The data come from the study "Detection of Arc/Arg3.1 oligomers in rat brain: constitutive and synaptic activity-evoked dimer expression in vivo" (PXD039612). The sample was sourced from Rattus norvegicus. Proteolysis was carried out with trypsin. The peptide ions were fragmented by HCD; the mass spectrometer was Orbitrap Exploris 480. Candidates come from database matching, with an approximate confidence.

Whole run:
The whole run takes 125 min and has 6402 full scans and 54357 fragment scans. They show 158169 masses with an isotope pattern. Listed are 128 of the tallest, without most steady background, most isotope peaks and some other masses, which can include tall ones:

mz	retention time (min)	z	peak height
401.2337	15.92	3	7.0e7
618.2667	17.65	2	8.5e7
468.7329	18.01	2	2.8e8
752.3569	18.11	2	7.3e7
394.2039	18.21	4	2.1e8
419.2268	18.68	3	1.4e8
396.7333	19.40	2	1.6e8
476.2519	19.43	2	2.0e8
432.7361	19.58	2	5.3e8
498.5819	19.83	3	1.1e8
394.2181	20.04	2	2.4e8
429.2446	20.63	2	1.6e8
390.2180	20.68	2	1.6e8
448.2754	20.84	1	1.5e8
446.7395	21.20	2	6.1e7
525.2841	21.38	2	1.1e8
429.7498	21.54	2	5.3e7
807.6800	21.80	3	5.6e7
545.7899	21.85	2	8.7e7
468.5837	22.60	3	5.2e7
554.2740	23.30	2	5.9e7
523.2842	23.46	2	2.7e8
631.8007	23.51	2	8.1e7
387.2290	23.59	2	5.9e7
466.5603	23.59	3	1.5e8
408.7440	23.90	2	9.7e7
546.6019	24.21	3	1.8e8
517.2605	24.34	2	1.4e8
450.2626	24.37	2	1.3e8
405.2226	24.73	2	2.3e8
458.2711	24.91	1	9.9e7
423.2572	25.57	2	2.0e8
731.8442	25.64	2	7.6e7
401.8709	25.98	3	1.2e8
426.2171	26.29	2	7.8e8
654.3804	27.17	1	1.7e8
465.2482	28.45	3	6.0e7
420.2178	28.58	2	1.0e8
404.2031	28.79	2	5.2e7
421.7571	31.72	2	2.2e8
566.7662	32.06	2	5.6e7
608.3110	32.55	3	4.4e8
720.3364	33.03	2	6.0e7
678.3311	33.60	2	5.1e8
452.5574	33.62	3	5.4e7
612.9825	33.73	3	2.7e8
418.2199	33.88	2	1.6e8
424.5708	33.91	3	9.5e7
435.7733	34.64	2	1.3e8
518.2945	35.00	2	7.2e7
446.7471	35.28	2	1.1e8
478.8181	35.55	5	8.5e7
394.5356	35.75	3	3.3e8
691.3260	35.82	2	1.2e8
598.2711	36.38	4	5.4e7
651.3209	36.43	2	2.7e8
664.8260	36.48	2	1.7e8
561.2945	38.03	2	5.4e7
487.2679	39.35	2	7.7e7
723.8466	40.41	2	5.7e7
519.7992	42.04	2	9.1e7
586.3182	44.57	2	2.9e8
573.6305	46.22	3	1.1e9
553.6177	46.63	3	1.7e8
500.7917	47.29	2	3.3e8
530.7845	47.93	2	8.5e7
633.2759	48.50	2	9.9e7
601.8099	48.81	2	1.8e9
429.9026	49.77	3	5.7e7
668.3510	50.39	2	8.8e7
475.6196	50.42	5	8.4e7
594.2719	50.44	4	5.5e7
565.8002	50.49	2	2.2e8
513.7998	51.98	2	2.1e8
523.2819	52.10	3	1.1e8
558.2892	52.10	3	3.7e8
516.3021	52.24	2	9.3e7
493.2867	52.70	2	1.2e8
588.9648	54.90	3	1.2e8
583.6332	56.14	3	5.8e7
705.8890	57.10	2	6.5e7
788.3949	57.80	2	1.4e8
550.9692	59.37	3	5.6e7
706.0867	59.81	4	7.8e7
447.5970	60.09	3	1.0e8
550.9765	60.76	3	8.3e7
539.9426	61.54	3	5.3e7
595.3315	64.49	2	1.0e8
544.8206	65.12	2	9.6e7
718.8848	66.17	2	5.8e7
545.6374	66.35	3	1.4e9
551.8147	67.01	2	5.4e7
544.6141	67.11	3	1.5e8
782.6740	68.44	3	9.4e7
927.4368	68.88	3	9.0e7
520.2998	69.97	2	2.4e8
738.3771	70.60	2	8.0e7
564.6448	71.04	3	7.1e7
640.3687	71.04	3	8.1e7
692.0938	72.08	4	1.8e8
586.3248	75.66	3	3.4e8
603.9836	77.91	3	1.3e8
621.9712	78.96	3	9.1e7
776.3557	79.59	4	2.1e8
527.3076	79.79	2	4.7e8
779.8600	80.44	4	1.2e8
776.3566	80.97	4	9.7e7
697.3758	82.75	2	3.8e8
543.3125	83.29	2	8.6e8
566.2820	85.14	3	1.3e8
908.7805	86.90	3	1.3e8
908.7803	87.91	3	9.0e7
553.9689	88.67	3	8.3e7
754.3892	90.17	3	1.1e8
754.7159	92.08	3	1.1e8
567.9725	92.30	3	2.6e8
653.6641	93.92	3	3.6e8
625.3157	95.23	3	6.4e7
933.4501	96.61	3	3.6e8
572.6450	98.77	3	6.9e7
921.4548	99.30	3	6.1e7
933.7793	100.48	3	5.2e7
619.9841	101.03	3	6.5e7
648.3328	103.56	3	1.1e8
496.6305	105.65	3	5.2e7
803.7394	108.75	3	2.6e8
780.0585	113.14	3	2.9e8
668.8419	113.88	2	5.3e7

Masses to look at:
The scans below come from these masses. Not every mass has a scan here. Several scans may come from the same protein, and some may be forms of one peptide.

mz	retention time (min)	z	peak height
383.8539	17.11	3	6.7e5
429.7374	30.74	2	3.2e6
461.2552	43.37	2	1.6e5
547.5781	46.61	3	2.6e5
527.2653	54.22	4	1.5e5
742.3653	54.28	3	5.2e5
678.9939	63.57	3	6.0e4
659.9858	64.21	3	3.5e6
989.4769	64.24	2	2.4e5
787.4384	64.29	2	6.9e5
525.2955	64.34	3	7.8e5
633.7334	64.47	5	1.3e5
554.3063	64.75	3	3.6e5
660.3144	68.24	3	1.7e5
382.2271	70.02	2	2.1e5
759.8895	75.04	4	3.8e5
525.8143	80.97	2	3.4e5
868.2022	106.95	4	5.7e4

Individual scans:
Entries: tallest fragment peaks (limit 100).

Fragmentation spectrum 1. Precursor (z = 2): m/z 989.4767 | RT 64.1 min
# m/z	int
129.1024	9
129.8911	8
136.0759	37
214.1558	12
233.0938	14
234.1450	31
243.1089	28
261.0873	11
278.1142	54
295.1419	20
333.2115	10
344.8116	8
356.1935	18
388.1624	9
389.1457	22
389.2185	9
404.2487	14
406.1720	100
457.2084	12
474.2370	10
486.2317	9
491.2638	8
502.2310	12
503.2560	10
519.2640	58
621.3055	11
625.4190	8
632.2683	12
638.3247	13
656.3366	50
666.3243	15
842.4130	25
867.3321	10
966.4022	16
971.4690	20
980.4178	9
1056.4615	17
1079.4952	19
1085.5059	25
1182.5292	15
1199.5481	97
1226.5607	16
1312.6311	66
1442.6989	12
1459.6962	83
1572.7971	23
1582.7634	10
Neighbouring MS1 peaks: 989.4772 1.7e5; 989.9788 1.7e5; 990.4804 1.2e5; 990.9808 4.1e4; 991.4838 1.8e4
Peak annotations: 234.1450 = y2 +SK, 333.2115 = y3 +V, 404.2487 = y4 +A, 656.3366 = y6 +HD, 842.4130 = y7 +W, 971.4690 = y8 +E, 486.2317 = y8²⁺, 1085.5059 = y9 +N, 1199.5481 = y10 +N, 1312.6311 = y11 +I, 1572.7971 = y13 +LF, 278.1142 = b2 +YN, 406.1720 = b3 +Q, 519.2640 = b4 +L, 666.3243 = b5 +F, 1459.6962 = b11, 129.1024 = y1-H2O, 638.3247 = y6-H2O, 1182.5292 = y10-NH3, 261.0873 = b2-NH3, 388.1624 = b3-H2O, 389.1457 = b3-NH3, 502.2310 = b4-NH3, 491.2638 = a4, 243.1089 = internal NQ, 356.1935 = internal NQL, 389.2185 = internal QLF, 136.0759 = Y immonium
Match: YNQLFINNEWHDAVSK
Match probability: 0.99
Competing matches: none in contention
Source protein: Aldehyde dehydrogenase X, mitochondrial (Aldh1b1, Q66HF8)

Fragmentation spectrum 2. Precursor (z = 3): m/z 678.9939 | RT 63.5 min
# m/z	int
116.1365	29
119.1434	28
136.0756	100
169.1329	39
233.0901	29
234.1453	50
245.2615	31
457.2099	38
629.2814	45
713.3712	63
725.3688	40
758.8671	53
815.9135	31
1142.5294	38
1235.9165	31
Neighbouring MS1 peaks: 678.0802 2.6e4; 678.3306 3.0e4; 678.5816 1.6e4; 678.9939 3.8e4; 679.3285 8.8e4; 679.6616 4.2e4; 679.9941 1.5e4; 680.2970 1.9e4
Peak annotations: 234.1453 = y2 +SK, 713.3712 = y6, 1142.5294 = y9 +NEW, 758.8671 = b11²⁺, 136.0756 = Y immonium
Match: YNQLFINNEWH[+57.0215]DAVSK
Match probability: 0.20
Competing matches: YNQLFINNEWHD[+57.0215]AVSK (0.10); YNQLFINNE[+57.0215]WHDAVSK (0.05); another sequence or form (0.65)
Same sequence; the site is what is uncertain.
Source protein: Aldehyde dehydrogenase X, mitochondrial (Aldh1b1, Q66HF8), if the peptide is right

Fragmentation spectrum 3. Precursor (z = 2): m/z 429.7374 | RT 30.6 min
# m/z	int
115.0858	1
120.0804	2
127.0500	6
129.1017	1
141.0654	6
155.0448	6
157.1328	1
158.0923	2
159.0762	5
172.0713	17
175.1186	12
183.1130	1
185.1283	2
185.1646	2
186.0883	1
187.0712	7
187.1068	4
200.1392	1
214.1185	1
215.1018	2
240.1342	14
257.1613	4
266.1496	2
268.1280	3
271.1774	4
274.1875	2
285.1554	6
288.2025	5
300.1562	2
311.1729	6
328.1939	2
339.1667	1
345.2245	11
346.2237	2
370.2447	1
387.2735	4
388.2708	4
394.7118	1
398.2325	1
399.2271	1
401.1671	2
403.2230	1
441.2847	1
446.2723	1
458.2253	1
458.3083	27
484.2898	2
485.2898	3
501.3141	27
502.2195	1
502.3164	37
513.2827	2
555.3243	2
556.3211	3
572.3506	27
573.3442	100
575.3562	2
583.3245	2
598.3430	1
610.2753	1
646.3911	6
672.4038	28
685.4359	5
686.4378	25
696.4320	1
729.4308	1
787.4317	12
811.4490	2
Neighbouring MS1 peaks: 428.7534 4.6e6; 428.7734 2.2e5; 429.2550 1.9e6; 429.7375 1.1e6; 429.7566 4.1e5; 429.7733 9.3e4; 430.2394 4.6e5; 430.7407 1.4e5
Peak annotations: 175.1186 = y1 +R, 274.1875 = y2 +V, 345.2245 = y3 +A, 458.3083 = y4 +L, 672.4038 = y6 +VD, 787.4317 = y7 +D, 187.0712 = b2 +AD, 401.1671 = b4 +VD, 158.0923 = y1-NH3, 257.1613 = y2-NH3, 328.1939 = y3-NH3, 441.2847 = y4-NH3, 555.3243 = y5-H2O, 268.1280 = b3-H2O, 159.0762 = a2, 157.1328 = internal LA-CO, 185.1283 = internal LA, 187.1068 = internal DV-CO, 215.1018 = internal DV, 300.1562 = internal DLA, 399.2271 = internal VDLA
Match: ADVDLAVR
Match probability: 0.99
Competing matches: none in contention
Source protein: Aldehyde dehydrogenase X, mitochondrial (Aldh1b1, Q66HF8)
Probable second peptide in the scan: GNLANVIR, 2+, precursor 428.75. Ions: 172.0713 = b2, 285.1554 = b3, 288.2025 = y2, 387.2735 = y3, 501.3141 = y4, 572.3506 = y5, 685.4359 = y6

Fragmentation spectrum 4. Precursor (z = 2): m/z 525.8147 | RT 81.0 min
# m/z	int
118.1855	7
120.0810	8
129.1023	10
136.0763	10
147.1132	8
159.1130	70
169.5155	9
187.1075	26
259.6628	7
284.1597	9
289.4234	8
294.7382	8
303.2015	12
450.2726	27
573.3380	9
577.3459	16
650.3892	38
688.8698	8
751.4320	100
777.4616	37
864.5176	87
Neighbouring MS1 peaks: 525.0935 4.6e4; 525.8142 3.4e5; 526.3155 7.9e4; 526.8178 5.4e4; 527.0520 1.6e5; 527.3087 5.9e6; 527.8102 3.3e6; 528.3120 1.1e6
Peak annotations: 147.1132 = y1 +K, 303.2015 = y3 +GV, 450.2726 = y4 +F, 650.3892 = y6 +SI, 751.4320 = y7 +T, 864.5176 = y8 +I, 187.1075 = b2 +SV, 129.1023 = y1-H2O, 159.1130 = a2, 120.0810 = F immonium
Match: SVITSIFGVK
Match probability: 0.99
Competing matches: none in contention
Source protein: Isoleucine--tRNA ligase, cytoplasmic (Iars1, F1LS86)

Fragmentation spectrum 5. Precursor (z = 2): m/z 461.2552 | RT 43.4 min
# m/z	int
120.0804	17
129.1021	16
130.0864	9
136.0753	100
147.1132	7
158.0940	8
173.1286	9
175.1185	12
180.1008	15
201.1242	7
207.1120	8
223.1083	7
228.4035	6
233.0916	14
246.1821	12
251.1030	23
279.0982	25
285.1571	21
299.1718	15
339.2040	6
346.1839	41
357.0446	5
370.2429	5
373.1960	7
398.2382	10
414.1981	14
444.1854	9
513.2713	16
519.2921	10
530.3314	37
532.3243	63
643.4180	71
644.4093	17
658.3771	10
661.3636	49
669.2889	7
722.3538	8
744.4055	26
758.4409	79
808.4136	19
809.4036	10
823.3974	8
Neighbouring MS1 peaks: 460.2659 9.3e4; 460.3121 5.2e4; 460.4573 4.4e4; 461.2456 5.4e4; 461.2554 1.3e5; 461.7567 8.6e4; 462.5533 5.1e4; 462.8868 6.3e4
Peak annotations: 147.1132 = y1 +K, 246.1821 = y2 +V, 530.3314 = y5 +GQV, 643.4180 = y6 +L, 758.4409 = y7 +D, 279.0982 = b2 +YD, 129.1021 = y1-H2O, 130.0864 = y1-NH3, 251.1030 = a2, 285.1571 = internal GQV, 299.1718 = internal LGQ, 398.2382 = internal LGQV, 414.1981 = internal DLGQ, 136.0753 = Y immonium
Match: YDLGQVVK
Match probability: 0.90
Competing matches: none in contention
Source protein: CaM kinase-like vesicle-associated protein (Camkv, Q63092)

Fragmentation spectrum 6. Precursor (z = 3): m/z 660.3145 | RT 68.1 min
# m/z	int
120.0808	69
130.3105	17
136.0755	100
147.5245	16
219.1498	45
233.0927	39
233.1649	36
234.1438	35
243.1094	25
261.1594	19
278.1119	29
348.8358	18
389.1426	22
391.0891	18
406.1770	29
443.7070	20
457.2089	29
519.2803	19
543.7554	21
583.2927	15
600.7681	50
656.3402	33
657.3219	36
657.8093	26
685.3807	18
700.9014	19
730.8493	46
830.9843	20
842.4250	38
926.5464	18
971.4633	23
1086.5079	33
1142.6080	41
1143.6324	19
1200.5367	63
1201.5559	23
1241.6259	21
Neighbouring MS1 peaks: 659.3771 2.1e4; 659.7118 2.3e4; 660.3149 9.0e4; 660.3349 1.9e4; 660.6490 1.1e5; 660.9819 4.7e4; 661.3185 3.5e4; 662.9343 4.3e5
Against scan 1, this peptide measures about 0.98 Da heavier. Recurring here: that scan's b2, b3, y2, y6, y7 and y8. Moved by the same mass: scan 1's y9 to 1086.5079, y10 to 1200.5367.
Peak annotations: 234.1438 = y2 +SK, 519.2803 = y5 +DAV, 656.3402 = y6 +H, 842.4250 = y7 +W, 971.4633 = y8 +E, 1086.5079 = y9 +N[+0.9840], 543.7554 = y9²⁺, 1200.5367 = y10 +N, 600.7681 = y10²⁺, 657.3219 = y11²⁺ +I, 730.8493 = y12²⁺ +F, 278.1119 = b2 +YN, 406.1770 = b3 +Q, 389.1426 = b3-NH3, 233.1649 = internal LF-CO, 243.1094 = internal NQ, 261.1594 = internal LF, 120.0808 = F immonium, 136.0755 = Y immonium
Match: YNQLFINN[+0.9840]EWHDAVSK
Match probability: 0.90
Competing matches: YNQLFIN[+0.9840]NEWHDAVSK (0.05)
Same sequence; the site is what is uncertain.
Source protein: Aldehyde dehydrogenase X, mitochondrial (Aldh1b1, Q66HF8)

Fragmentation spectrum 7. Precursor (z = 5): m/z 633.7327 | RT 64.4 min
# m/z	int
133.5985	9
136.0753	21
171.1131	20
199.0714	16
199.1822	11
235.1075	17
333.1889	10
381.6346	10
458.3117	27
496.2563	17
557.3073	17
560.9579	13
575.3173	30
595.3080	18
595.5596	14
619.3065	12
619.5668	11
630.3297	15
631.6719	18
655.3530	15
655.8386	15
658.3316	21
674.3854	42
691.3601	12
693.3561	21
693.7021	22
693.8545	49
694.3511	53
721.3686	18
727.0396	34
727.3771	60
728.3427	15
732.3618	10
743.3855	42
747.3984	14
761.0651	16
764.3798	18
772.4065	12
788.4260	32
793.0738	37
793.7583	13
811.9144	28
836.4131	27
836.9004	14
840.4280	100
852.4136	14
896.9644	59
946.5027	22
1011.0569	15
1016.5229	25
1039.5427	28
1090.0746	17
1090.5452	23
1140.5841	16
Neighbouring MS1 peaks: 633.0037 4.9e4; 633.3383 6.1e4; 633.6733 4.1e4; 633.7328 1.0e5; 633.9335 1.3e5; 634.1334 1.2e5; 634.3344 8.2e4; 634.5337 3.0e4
Peak annotations: 458.3117 = y4, 658.3316 = y12²⁺, 693.8545 = y13²⁺ +A, 743.3855 = y14²⁺ +V, 811.9144 = y15²⁺ +H, 896.9644 = y17²⁺ +IG, 946.5027 = y18²⁺ +V, 1039.5427 = y20²⁺ +GE, 693.3561 = y20³⁺, 727.0396 = y21³⁺ +T, 1140.5841 = y22²⁺ +T, 793.0738 = y23³⁺ +P, 575.3173 = b5, 674.3854 = b6 +V, 788.4260 = b7 +N, 840.4280 = b16²⁺, 557.3073 = b5-H2O, 630.3297 = precursor-NH3⁵⁺, 171.1131 = internal IG, 694.3511 = y13²⁺ iso1, 727.3771 = y21³⁺ iso1
Match: KTFPTVNPTTGEVIGHVAEGDRADVDLAVR
Match probability: 0.90
Competing matches: none in contention
Source protein: Aldehyde dehydrogenase X, mitochondrial (Aldh1b1, Q66HF8)

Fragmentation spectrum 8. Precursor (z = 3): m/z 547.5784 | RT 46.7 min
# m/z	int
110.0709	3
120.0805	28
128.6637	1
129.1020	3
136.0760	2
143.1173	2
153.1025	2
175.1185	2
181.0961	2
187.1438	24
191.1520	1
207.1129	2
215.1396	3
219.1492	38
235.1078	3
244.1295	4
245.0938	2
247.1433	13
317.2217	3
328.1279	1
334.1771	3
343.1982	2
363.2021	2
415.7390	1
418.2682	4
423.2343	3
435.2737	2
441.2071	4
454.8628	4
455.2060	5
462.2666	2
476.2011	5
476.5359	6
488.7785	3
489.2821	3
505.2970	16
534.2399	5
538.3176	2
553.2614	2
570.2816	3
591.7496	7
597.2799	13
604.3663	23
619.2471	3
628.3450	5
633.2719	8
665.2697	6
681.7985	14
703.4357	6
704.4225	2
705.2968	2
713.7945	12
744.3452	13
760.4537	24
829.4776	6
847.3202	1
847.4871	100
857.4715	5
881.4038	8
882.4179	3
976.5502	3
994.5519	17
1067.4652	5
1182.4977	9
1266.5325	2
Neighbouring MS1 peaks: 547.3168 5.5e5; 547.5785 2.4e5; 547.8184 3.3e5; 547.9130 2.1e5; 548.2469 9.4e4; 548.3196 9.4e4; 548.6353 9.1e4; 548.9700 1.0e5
Peak annotations: 175.1185 = y1 +R, 423.2343 = y3 +FT, 597.2799 = y4 +C[+71.0371], 744.3452 = y5 +F, 881.4038 = y6 +H, 441.2071 = y6²⁺, 1067.4652 = y8 +GE, 534.2399 = y8²⁺, 1182.4977 = y9 +D, 591.7496 = y9²⁺, 665.2697 = y10²⁺ +M[+15.9949], 713.7945 = y11²⁺ +P, 476.2011 = y11³⁺, 215.1396 = b2 +TI, 633.2719 = y10-CH4SO²⁺, 681.7985 = y11-CH4SO²⁺, 187.1438 = a2, 110.0709 = H immonium, 120.0805 = F immonium, 476.5359 = y11³⁺ iso1
Match: TIPM[+15.9949]DGEHFC[+71.0371]FTR
Match probability: 0.90
Competing matches: none in contention
Source protein: Aldehyde dehydrogenase X, mitochondrial (Aldh1b1, Q66HF8)

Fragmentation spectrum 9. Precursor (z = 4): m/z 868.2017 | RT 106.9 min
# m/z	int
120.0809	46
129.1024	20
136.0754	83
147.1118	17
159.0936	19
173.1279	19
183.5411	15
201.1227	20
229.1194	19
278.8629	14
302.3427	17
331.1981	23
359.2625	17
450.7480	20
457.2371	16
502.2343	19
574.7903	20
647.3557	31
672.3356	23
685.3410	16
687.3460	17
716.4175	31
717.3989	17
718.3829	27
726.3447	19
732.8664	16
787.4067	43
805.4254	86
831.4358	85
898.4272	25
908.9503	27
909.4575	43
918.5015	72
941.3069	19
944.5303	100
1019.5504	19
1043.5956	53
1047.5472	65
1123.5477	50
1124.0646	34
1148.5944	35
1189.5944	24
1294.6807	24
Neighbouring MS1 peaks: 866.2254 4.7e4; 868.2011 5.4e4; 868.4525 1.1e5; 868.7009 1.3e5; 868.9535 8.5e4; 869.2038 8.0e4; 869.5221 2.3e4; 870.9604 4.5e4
Peak annotations: 147.1118 = y1 +K, 359.2625 = y3 +VI, 716.4175 = y6 +LDE, 831.4358 = y7 +D, 944.5303 = y8 +L, 1043.5956 = y9 +V, 647.3557 = b5, 718.3829 = b6 +A, 805.4254 = b7 +S, 918.5015 = b8 +L, 1047.5472 = b9 +E, 1148.5944 = b10 +T, 574.7903 = b10²⁺, 129.1024 = y1-H2O, 787.4067 = b7-H2O, 450.7480 = b8-H2O²⁺, 1123.5477 = b20-H2O²⁺, 1124.0646 = b20-NH3²⁺, 1019.5504 = a9, 173.1279 = internal SL-CO, 201.1227 = internal SL, 229.1194 = internal LD, 120.0809 = F immonium, 136.0754 = Y immonium
Match: DRVYLASLETLDNGKPFQESYVLDLDEVIK
Match probability: 0.90
Competing matches: none in contention
Source protein: Aldehyde dehydrogenase X, mitochondrial (Aldh1b1, Q66HF8)

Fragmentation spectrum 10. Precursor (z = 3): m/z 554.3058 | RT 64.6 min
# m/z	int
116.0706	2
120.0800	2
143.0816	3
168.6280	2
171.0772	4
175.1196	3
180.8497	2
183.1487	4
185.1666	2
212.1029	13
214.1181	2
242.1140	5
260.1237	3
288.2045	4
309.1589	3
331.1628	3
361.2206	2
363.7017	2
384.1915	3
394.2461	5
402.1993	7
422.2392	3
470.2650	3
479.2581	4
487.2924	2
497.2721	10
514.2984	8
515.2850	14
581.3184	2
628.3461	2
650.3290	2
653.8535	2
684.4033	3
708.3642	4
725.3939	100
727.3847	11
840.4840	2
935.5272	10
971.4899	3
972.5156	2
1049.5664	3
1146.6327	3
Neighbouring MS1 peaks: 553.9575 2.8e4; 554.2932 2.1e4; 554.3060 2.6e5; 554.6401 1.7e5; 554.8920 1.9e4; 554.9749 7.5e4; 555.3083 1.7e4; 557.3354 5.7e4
Peak annotations: 175.1196 = y1 +R, 288.2045 = y2 +I, 514.2984 = y4 +PE, 628.3461 = y5 +N, 725.3939 = y6 +P, 935.5272 = y8 +PI, 1049.5664 = y9 +N, 1146.6327 = y10 +P, 260.1237 = b3 +STA, 331.1628 = b4 +A, 402.1993 = b5 +A, 515.2850 = b6 +L, 171.0772 = b2-H2O, 242.1140 = b3-H2O, 384.1915 = b5-H2O, 497.2721 = b6-H2O, 708.3642 = b8-H2O, 487.2924 = a6, 143.0816 = internal AA, 212.1029 = internal PN, 214.1181 = internal AAA, 309.1589 = internal PNP, 422.2392 = internal LPNP
Match: STAAALPNPIPNPEIR
Match probability: 0.99
Competing matches: none in contention
Source protein: Aldehyde dehydrogenase X, mitochondrial (Aldh1b1, Q66HF8)

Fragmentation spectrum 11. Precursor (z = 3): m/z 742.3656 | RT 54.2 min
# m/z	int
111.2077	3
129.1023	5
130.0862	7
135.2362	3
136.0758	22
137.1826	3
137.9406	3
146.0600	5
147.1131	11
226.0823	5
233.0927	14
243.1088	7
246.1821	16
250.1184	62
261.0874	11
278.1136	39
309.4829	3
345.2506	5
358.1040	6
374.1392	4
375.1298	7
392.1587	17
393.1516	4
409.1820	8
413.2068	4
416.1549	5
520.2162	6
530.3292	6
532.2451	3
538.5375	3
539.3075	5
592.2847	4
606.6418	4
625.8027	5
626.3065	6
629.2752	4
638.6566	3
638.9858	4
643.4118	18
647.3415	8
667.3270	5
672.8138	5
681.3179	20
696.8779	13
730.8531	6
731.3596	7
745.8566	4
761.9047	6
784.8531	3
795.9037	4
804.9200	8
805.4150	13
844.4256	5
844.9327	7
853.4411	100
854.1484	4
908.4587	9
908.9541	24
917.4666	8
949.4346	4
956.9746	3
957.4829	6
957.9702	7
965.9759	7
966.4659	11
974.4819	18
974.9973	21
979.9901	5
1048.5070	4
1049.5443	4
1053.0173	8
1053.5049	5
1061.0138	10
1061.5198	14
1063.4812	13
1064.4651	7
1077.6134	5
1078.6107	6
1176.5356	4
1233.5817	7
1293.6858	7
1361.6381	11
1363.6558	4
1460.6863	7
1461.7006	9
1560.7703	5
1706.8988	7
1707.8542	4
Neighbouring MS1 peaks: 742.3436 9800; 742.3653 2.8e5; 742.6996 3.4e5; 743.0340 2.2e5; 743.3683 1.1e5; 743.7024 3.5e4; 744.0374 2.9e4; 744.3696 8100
Relative to scan 5, this peptide measures about 1303.58 Da heavier. Recurring here: scan 5's y1, y2, y5 and y6.
Peak annotations: 147.1131 = y1 +K, 246.1821 = y2 +V, 345.2506 = y3 +V, 530.3292 = y5 +GQ, 643.4118 = y6 +L, 1077.6134 = y9 +RYD, 539.3075 = y9²⁺, 1293.6858 = y11 +TD, 647.3415 = y11²⁺, 696.8779 = y12²⁺ +V, 804.9200 = y14²⁺ +SE, 853.4411 = y15²⁺ +P, 917.4666 = y16²⁺ +Q, 974.4819 = y17²⁺ +N, 278.1136 = b2 +NY, 392.1587 = b3 +N, 520.2162 = b4 +Q, 129.1023 = y1-H2O, 130.0862 = y1-NH3, 795.9037 = y14-H2O²⁺, 844.4256 = y15-H2O²⁺, 844.9327 = y15-NH3²⁺, 908.4587 = y16-H2O²⁺, 908.9541 = y16-NH3²⁺, 965.9759 = y17-NH3²⁺, 261.0874 = b2-NH3, 374.1392 = b3-H2O, 375.1298 = b3-NH3, 250.1184 = a2, 243.1088 = internal NQ, 413.2068 = internal PSEV, 629.2752 = internal PSEVTD, 136.0758 = Y immonium, 805.4150 = y14²⁺ iso1, 1078.6107 = y9 iso1
Match: NYNQPSEVTDRYDLGQVVK
Match probability: 0.99
Competing matches: none in contention
Source protein: CaM kinase-like vesicle-associated protein (Camkv, Q63092)

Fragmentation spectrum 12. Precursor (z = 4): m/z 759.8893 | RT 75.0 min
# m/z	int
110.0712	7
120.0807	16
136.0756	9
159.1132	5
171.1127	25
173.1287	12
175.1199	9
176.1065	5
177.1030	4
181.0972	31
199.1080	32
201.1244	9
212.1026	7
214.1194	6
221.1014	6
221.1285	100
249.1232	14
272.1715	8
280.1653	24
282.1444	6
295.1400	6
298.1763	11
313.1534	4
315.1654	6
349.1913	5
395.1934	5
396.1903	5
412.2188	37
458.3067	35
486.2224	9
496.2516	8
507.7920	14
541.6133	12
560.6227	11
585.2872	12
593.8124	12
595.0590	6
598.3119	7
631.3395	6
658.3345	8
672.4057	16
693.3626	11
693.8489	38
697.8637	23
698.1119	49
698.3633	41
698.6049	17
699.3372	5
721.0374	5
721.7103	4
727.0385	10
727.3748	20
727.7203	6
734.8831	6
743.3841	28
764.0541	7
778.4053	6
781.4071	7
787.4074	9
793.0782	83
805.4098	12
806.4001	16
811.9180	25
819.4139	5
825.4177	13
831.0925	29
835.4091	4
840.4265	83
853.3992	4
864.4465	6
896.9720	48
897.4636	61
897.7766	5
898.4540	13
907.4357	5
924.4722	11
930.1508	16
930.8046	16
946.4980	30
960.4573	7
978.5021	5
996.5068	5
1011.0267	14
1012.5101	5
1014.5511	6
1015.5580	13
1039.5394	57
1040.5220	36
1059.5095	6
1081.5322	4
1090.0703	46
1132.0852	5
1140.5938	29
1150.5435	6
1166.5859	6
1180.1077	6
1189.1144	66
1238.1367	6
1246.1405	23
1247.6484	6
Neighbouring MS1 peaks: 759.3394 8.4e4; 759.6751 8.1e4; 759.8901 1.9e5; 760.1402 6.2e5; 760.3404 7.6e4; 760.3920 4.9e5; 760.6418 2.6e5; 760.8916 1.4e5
Relative to scan 7, this peptide measures about 128.10 Da lighter. The peaks in common include that scan's y14²⁺, y15²⁺, y17²⁺, y18²⁺, y20²⁺, y20³⁺, y22²⁺ and y23³⁺.
Peak annotations: 175.1199 = y1 +R, 458.3067 = y4 +LAV, 672.4057 = y6 +VD, 507.7920 = y9²⁺ +RAD, 593.8124 = y11²⁺ +GD, 658.3345 = y12²⁺ +E, 693.8489 = y13²⁺ +A, 743.3841 = y14²⁺ +V, 811.9180 = y15²⁺ +H, 541.6133 = y15³⁺, 840.4265 = y16²⁺ +G, 560.6227 = y16³⁺, 896.9720 = y17²⁺ +I, 598.3119 = y17³⁺, 946.4980 = y18²⁺ +V, 631.3395 = y18³⁺, 1011.0267 = y19²⁺ +E, 1039.5394 = y20²⁺ +G, 693.3626 = y20³⁺, 1090.0703 = y21²⁺ +T, 1140.5938 = y22²⁺ +T, 1189.1144 = y23²⁺ +P, 793.0782 = y23³⁺, 1246.1405 = y24²⁺ +N, 831.0925 = y24³⁺, 930.1508 = y27³⁺ +PTV, 697.8637 = y27⁴⁺, 249.1232 = b2 +TF, 727.0385 = b21³⁺, 734.8831 = y14-NH3²⁺, 1132.0852 = y22-NH3²⁺, 1180.1077 = y23-H2O²⁺, 1081.5322 = b21-NH3²⁺, 221.1285 = a2, 171.1127 = internal IG, 173.1287 = internal TV-CO, 181.0972 = internal PT-H2O, 199.1080 = internal PT, 201.1244 = internal TV, 212.1026 = internal NP, 214.1194 = internal VN, 280.1653 = internal PTV-H2O, 295.1400 = internal NPT-H2O, 298.1763 = internal PTV, 313.1534 = internal NPT, 315.1654 = internal TVN, 412.2188 = internal PTVN, 486.2224 = internal PTTGE, 585.2872 = internal PTTGEV, 110.0712 = H immonium, 120.0807 = F immonium, 698.1119 = y27⁴⁺ iso1, 698.3633 = y27⁴⁺ iso2, 727.3748 = b21³⁺ iso1
Match: TFPTVNPTTGEVIGHVAEGDRADVDLAVR
Match probability: 0.99
Competing matches: none in contention
Source protein: Aldehyde dehydrogenase X, mitochondrial (Aldh1b1, Q66HF8)

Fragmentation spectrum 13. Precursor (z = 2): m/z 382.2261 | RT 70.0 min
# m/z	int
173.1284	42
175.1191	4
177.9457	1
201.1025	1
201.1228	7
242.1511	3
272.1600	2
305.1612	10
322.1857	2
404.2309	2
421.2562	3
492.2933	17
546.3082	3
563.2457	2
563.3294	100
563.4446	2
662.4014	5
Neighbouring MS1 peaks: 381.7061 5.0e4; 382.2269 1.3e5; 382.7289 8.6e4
Peak annotations: 175.1191 = y1 +R, 322.1857 = y2 +F, 492.2933 = y4 +VA, 563.3294 = y5 +A, 201.1228 = b2 +IS, 272.1600 = b3 +A, 305.1612 = y2-NH3, 546.3082 = y5-NH3, 173.1284 = a2, 242.1511 = internal AVA
Match: ISAVAFR
Match probability: 0.90
Competing matches: none in contention
Source protein: Zyg-11 family member B, cell cycle regulator (Zyg11b, F1M8P2)

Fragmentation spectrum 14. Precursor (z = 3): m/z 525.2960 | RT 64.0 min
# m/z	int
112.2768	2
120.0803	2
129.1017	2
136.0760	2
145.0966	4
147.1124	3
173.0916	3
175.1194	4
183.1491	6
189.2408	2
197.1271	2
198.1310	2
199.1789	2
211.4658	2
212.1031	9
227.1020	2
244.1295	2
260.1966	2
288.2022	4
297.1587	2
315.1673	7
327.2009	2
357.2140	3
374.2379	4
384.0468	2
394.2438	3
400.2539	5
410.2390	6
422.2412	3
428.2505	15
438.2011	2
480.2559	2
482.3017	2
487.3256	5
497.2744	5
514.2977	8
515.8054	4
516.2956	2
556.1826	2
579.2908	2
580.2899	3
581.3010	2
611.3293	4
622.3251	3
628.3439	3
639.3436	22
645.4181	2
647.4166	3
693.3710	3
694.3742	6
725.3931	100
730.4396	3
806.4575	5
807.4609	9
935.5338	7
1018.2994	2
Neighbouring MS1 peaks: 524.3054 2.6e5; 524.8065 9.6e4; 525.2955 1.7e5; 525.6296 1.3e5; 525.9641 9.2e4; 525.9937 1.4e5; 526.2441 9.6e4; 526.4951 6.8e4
Relative to scan 10, this peptide measures about 87.03 Da lighter. The peaks in common include that scan's y1, y2, y4, y5, y6 and y8. Shifted by that mass: that scan's b3 to 173.0916 (b2 here), b4 to 244.1295 (b3 here), b5 to 315.1673 (b4 here), b6 to 428.2505 (b5 here).
Peak annotations: 175.1194 = y1 +R, 288.2022 = y2 +I, 514.2977 = y4 +PE, 628.3439 = y5 +N, 725.3931 = y6 +P, 935.5338 = y8 +PI, 173.0916 = b2 +TA, 244.1295 = b3 +A, 315.1673 = b4 +A, 428.2505 = b5 +L, 639.3436 = b7 +PN, 497.2744 = y4-NH3, 297.1587 = b4-H2O, 410.2390 = b5-H2O, 622.3251 = b7-NH3, 145.0966 = a2, 400.2539 = a5, 212.1031 = internal PN, 227.1020 = internal PE, 327.2009 = internal AAAL, 422.2412 = internal LPNP, 438.2011 = internal PNPE
Match: TAAALPNPIPNPEIR
Match probability: 0.99
Competing matches: none in contention
Source protein: Aldehyde dehydrogenase X, mitochondrial (Aldh1b1, Q66HF8)

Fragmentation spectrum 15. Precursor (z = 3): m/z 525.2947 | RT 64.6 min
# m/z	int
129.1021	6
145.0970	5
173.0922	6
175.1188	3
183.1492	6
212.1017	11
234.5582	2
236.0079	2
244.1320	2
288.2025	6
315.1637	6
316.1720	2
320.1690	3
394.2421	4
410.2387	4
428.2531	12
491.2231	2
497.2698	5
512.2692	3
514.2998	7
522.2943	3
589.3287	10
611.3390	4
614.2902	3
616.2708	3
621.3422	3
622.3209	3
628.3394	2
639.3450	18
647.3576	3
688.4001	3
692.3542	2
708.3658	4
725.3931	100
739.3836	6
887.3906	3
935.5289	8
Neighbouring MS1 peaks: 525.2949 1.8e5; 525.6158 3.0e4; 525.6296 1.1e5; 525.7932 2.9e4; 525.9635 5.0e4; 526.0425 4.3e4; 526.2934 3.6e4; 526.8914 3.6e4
Same precursor as scan 14. Recurring here: that scan's b5, b7, y1, y2, y4, y5, y6 and y8.
Peak annotations: 175.1188 = y1 +R, 288.2025 = y2 +I, 514.2998 = y4 +PE, 628.3394 = y5 +N, 725.3931 = y6 +P, 935.5289 = y8 +PI, 173.0922 = b2 +TA, 244.1320 = b3 +A, 315.1637 = b4 +A, 428.2531 = b5 +L, 639.3450 = b7 +PN, 497.2698 = y4-NH3, 708.3658 = y6-NH3, 410.2387 = b5-H2O, 621.3422 = b7-H2O, 622.3209 = b7-NH3, 145.0970 = a2, 212.1017 = internal PN
Match: TAAALPNPIPNPEIR
Match probability: 0.99
Competing matches: none in contention
Source protein: Aldehyde dehydrogenase X, mitochondrial (Aldh1b1, Q66HF8)

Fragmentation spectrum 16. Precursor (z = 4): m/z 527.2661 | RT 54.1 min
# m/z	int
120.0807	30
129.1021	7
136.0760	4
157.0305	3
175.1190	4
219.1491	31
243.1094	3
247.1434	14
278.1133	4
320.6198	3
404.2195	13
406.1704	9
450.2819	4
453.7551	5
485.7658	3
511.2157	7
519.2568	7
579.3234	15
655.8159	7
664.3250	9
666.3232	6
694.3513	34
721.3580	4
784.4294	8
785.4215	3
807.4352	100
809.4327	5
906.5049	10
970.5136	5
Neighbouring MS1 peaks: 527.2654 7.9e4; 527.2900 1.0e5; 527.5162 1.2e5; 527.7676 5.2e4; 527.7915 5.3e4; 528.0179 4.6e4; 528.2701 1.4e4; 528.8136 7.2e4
Relative to scan 1, this peptide measures about 128.10 Da heavier. Recurring here: scan 1's b2, b3, b4 and b5. Moved by the same mass: scan 1's y6 to 784.4294 (y7 here), y7 to 970.5136 (y8 here).
Peak annotations: 784.4294 = y7, 970.5136 = y8 +W, 485.7658 = y8²⁺, 664.3250 = y11²⁺ +NNE, 278.1133 = b2 +YN, 406.1704 = b3 +Q, 519.2568 = b4 +L, 666.3232 = b5 +F, 129.1021 = y1-H2O, 655.8159 = y11-NH3²⁺, 120.0807 = F immonium, 136.0760 = Y immonium
Match: YNQLFINNEWHDAVSKK
Match probability: 0.90
Competing matches: none in contention
Source protein: Aldehyde dehydrogenase X, mitochondrial (Aldh1b1, Q66HF8)

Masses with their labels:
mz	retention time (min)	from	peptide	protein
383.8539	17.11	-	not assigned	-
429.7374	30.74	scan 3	ADVDLAVR	Aldh1b1
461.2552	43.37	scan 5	YDLGQVVK	Camkv
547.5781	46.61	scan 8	TIPM[+15.9949]DGEHFC[+71.0371]FTR	Aldh1b1
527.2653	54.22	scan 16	YNQLFINNEWHDAVSKK	Aldh1b1
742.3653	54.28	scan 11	NYNQPSEVTDRYDLGQVVK	Camkv
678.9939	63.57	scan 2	YNQLFINNEWH[+57.0215]DAVSK (only a guess)	Aldh1b1, if the peptide is right
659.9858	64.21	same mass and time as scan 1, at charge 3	YNQLFINNEWHDAVSK	Aldh1b1
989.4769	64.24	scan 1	YNQLFINNEWHDAVSK	Aldh1b1
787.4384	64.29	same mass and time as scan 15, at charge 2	TAAALPNPIPNPEIR	Aldh1b1
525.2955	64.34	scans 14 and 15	TAAALPNPIPNPEIR	Aldh1b1
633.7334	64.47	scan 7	KTFPTVNPTTGEVIGHVAEGDRADVDLAVR	Aldh1b1
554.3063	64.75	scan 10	STAAALPNPIPNPEIR	Aldh1b1
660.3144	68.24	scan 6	YNQLFINN[+0.9840]EWHDAVSK (site uncertain)	Aldh1b1
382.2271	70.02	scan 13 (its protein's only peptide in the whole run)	ISAVAFR	Zyg11b (rests on one peptide)
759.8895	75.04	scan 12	TFPTVNPTTGEVIGHVAEGDRADVDLAVR	Aldh1b1
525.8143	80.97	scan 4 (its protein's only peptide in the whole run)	SVITSIFGVK	Iars1 (rests on one peptide)
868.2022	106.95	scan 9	DRVYLASLETLDNGKPFQESYVLDLDEVIK	Aldh1b1

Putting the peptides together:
- Scans 1, 3, 6, 7, 8, 9, 10, 12, 14, 15 and 16: 9 peptides of Aldehyde dehydrogenase X, mitochondrial (Aldh1b1, Q66HF8). These scans cover residues 22-83, 117-146 and 162-174 of its 519 residues. Scan 2 may belong here too.
- Scans 5 and 11: 2 peptides of CaM kinase-like vesicle-associated protein (Camkv, Q63092). These scans cover residues 13-31 of its 504 residues.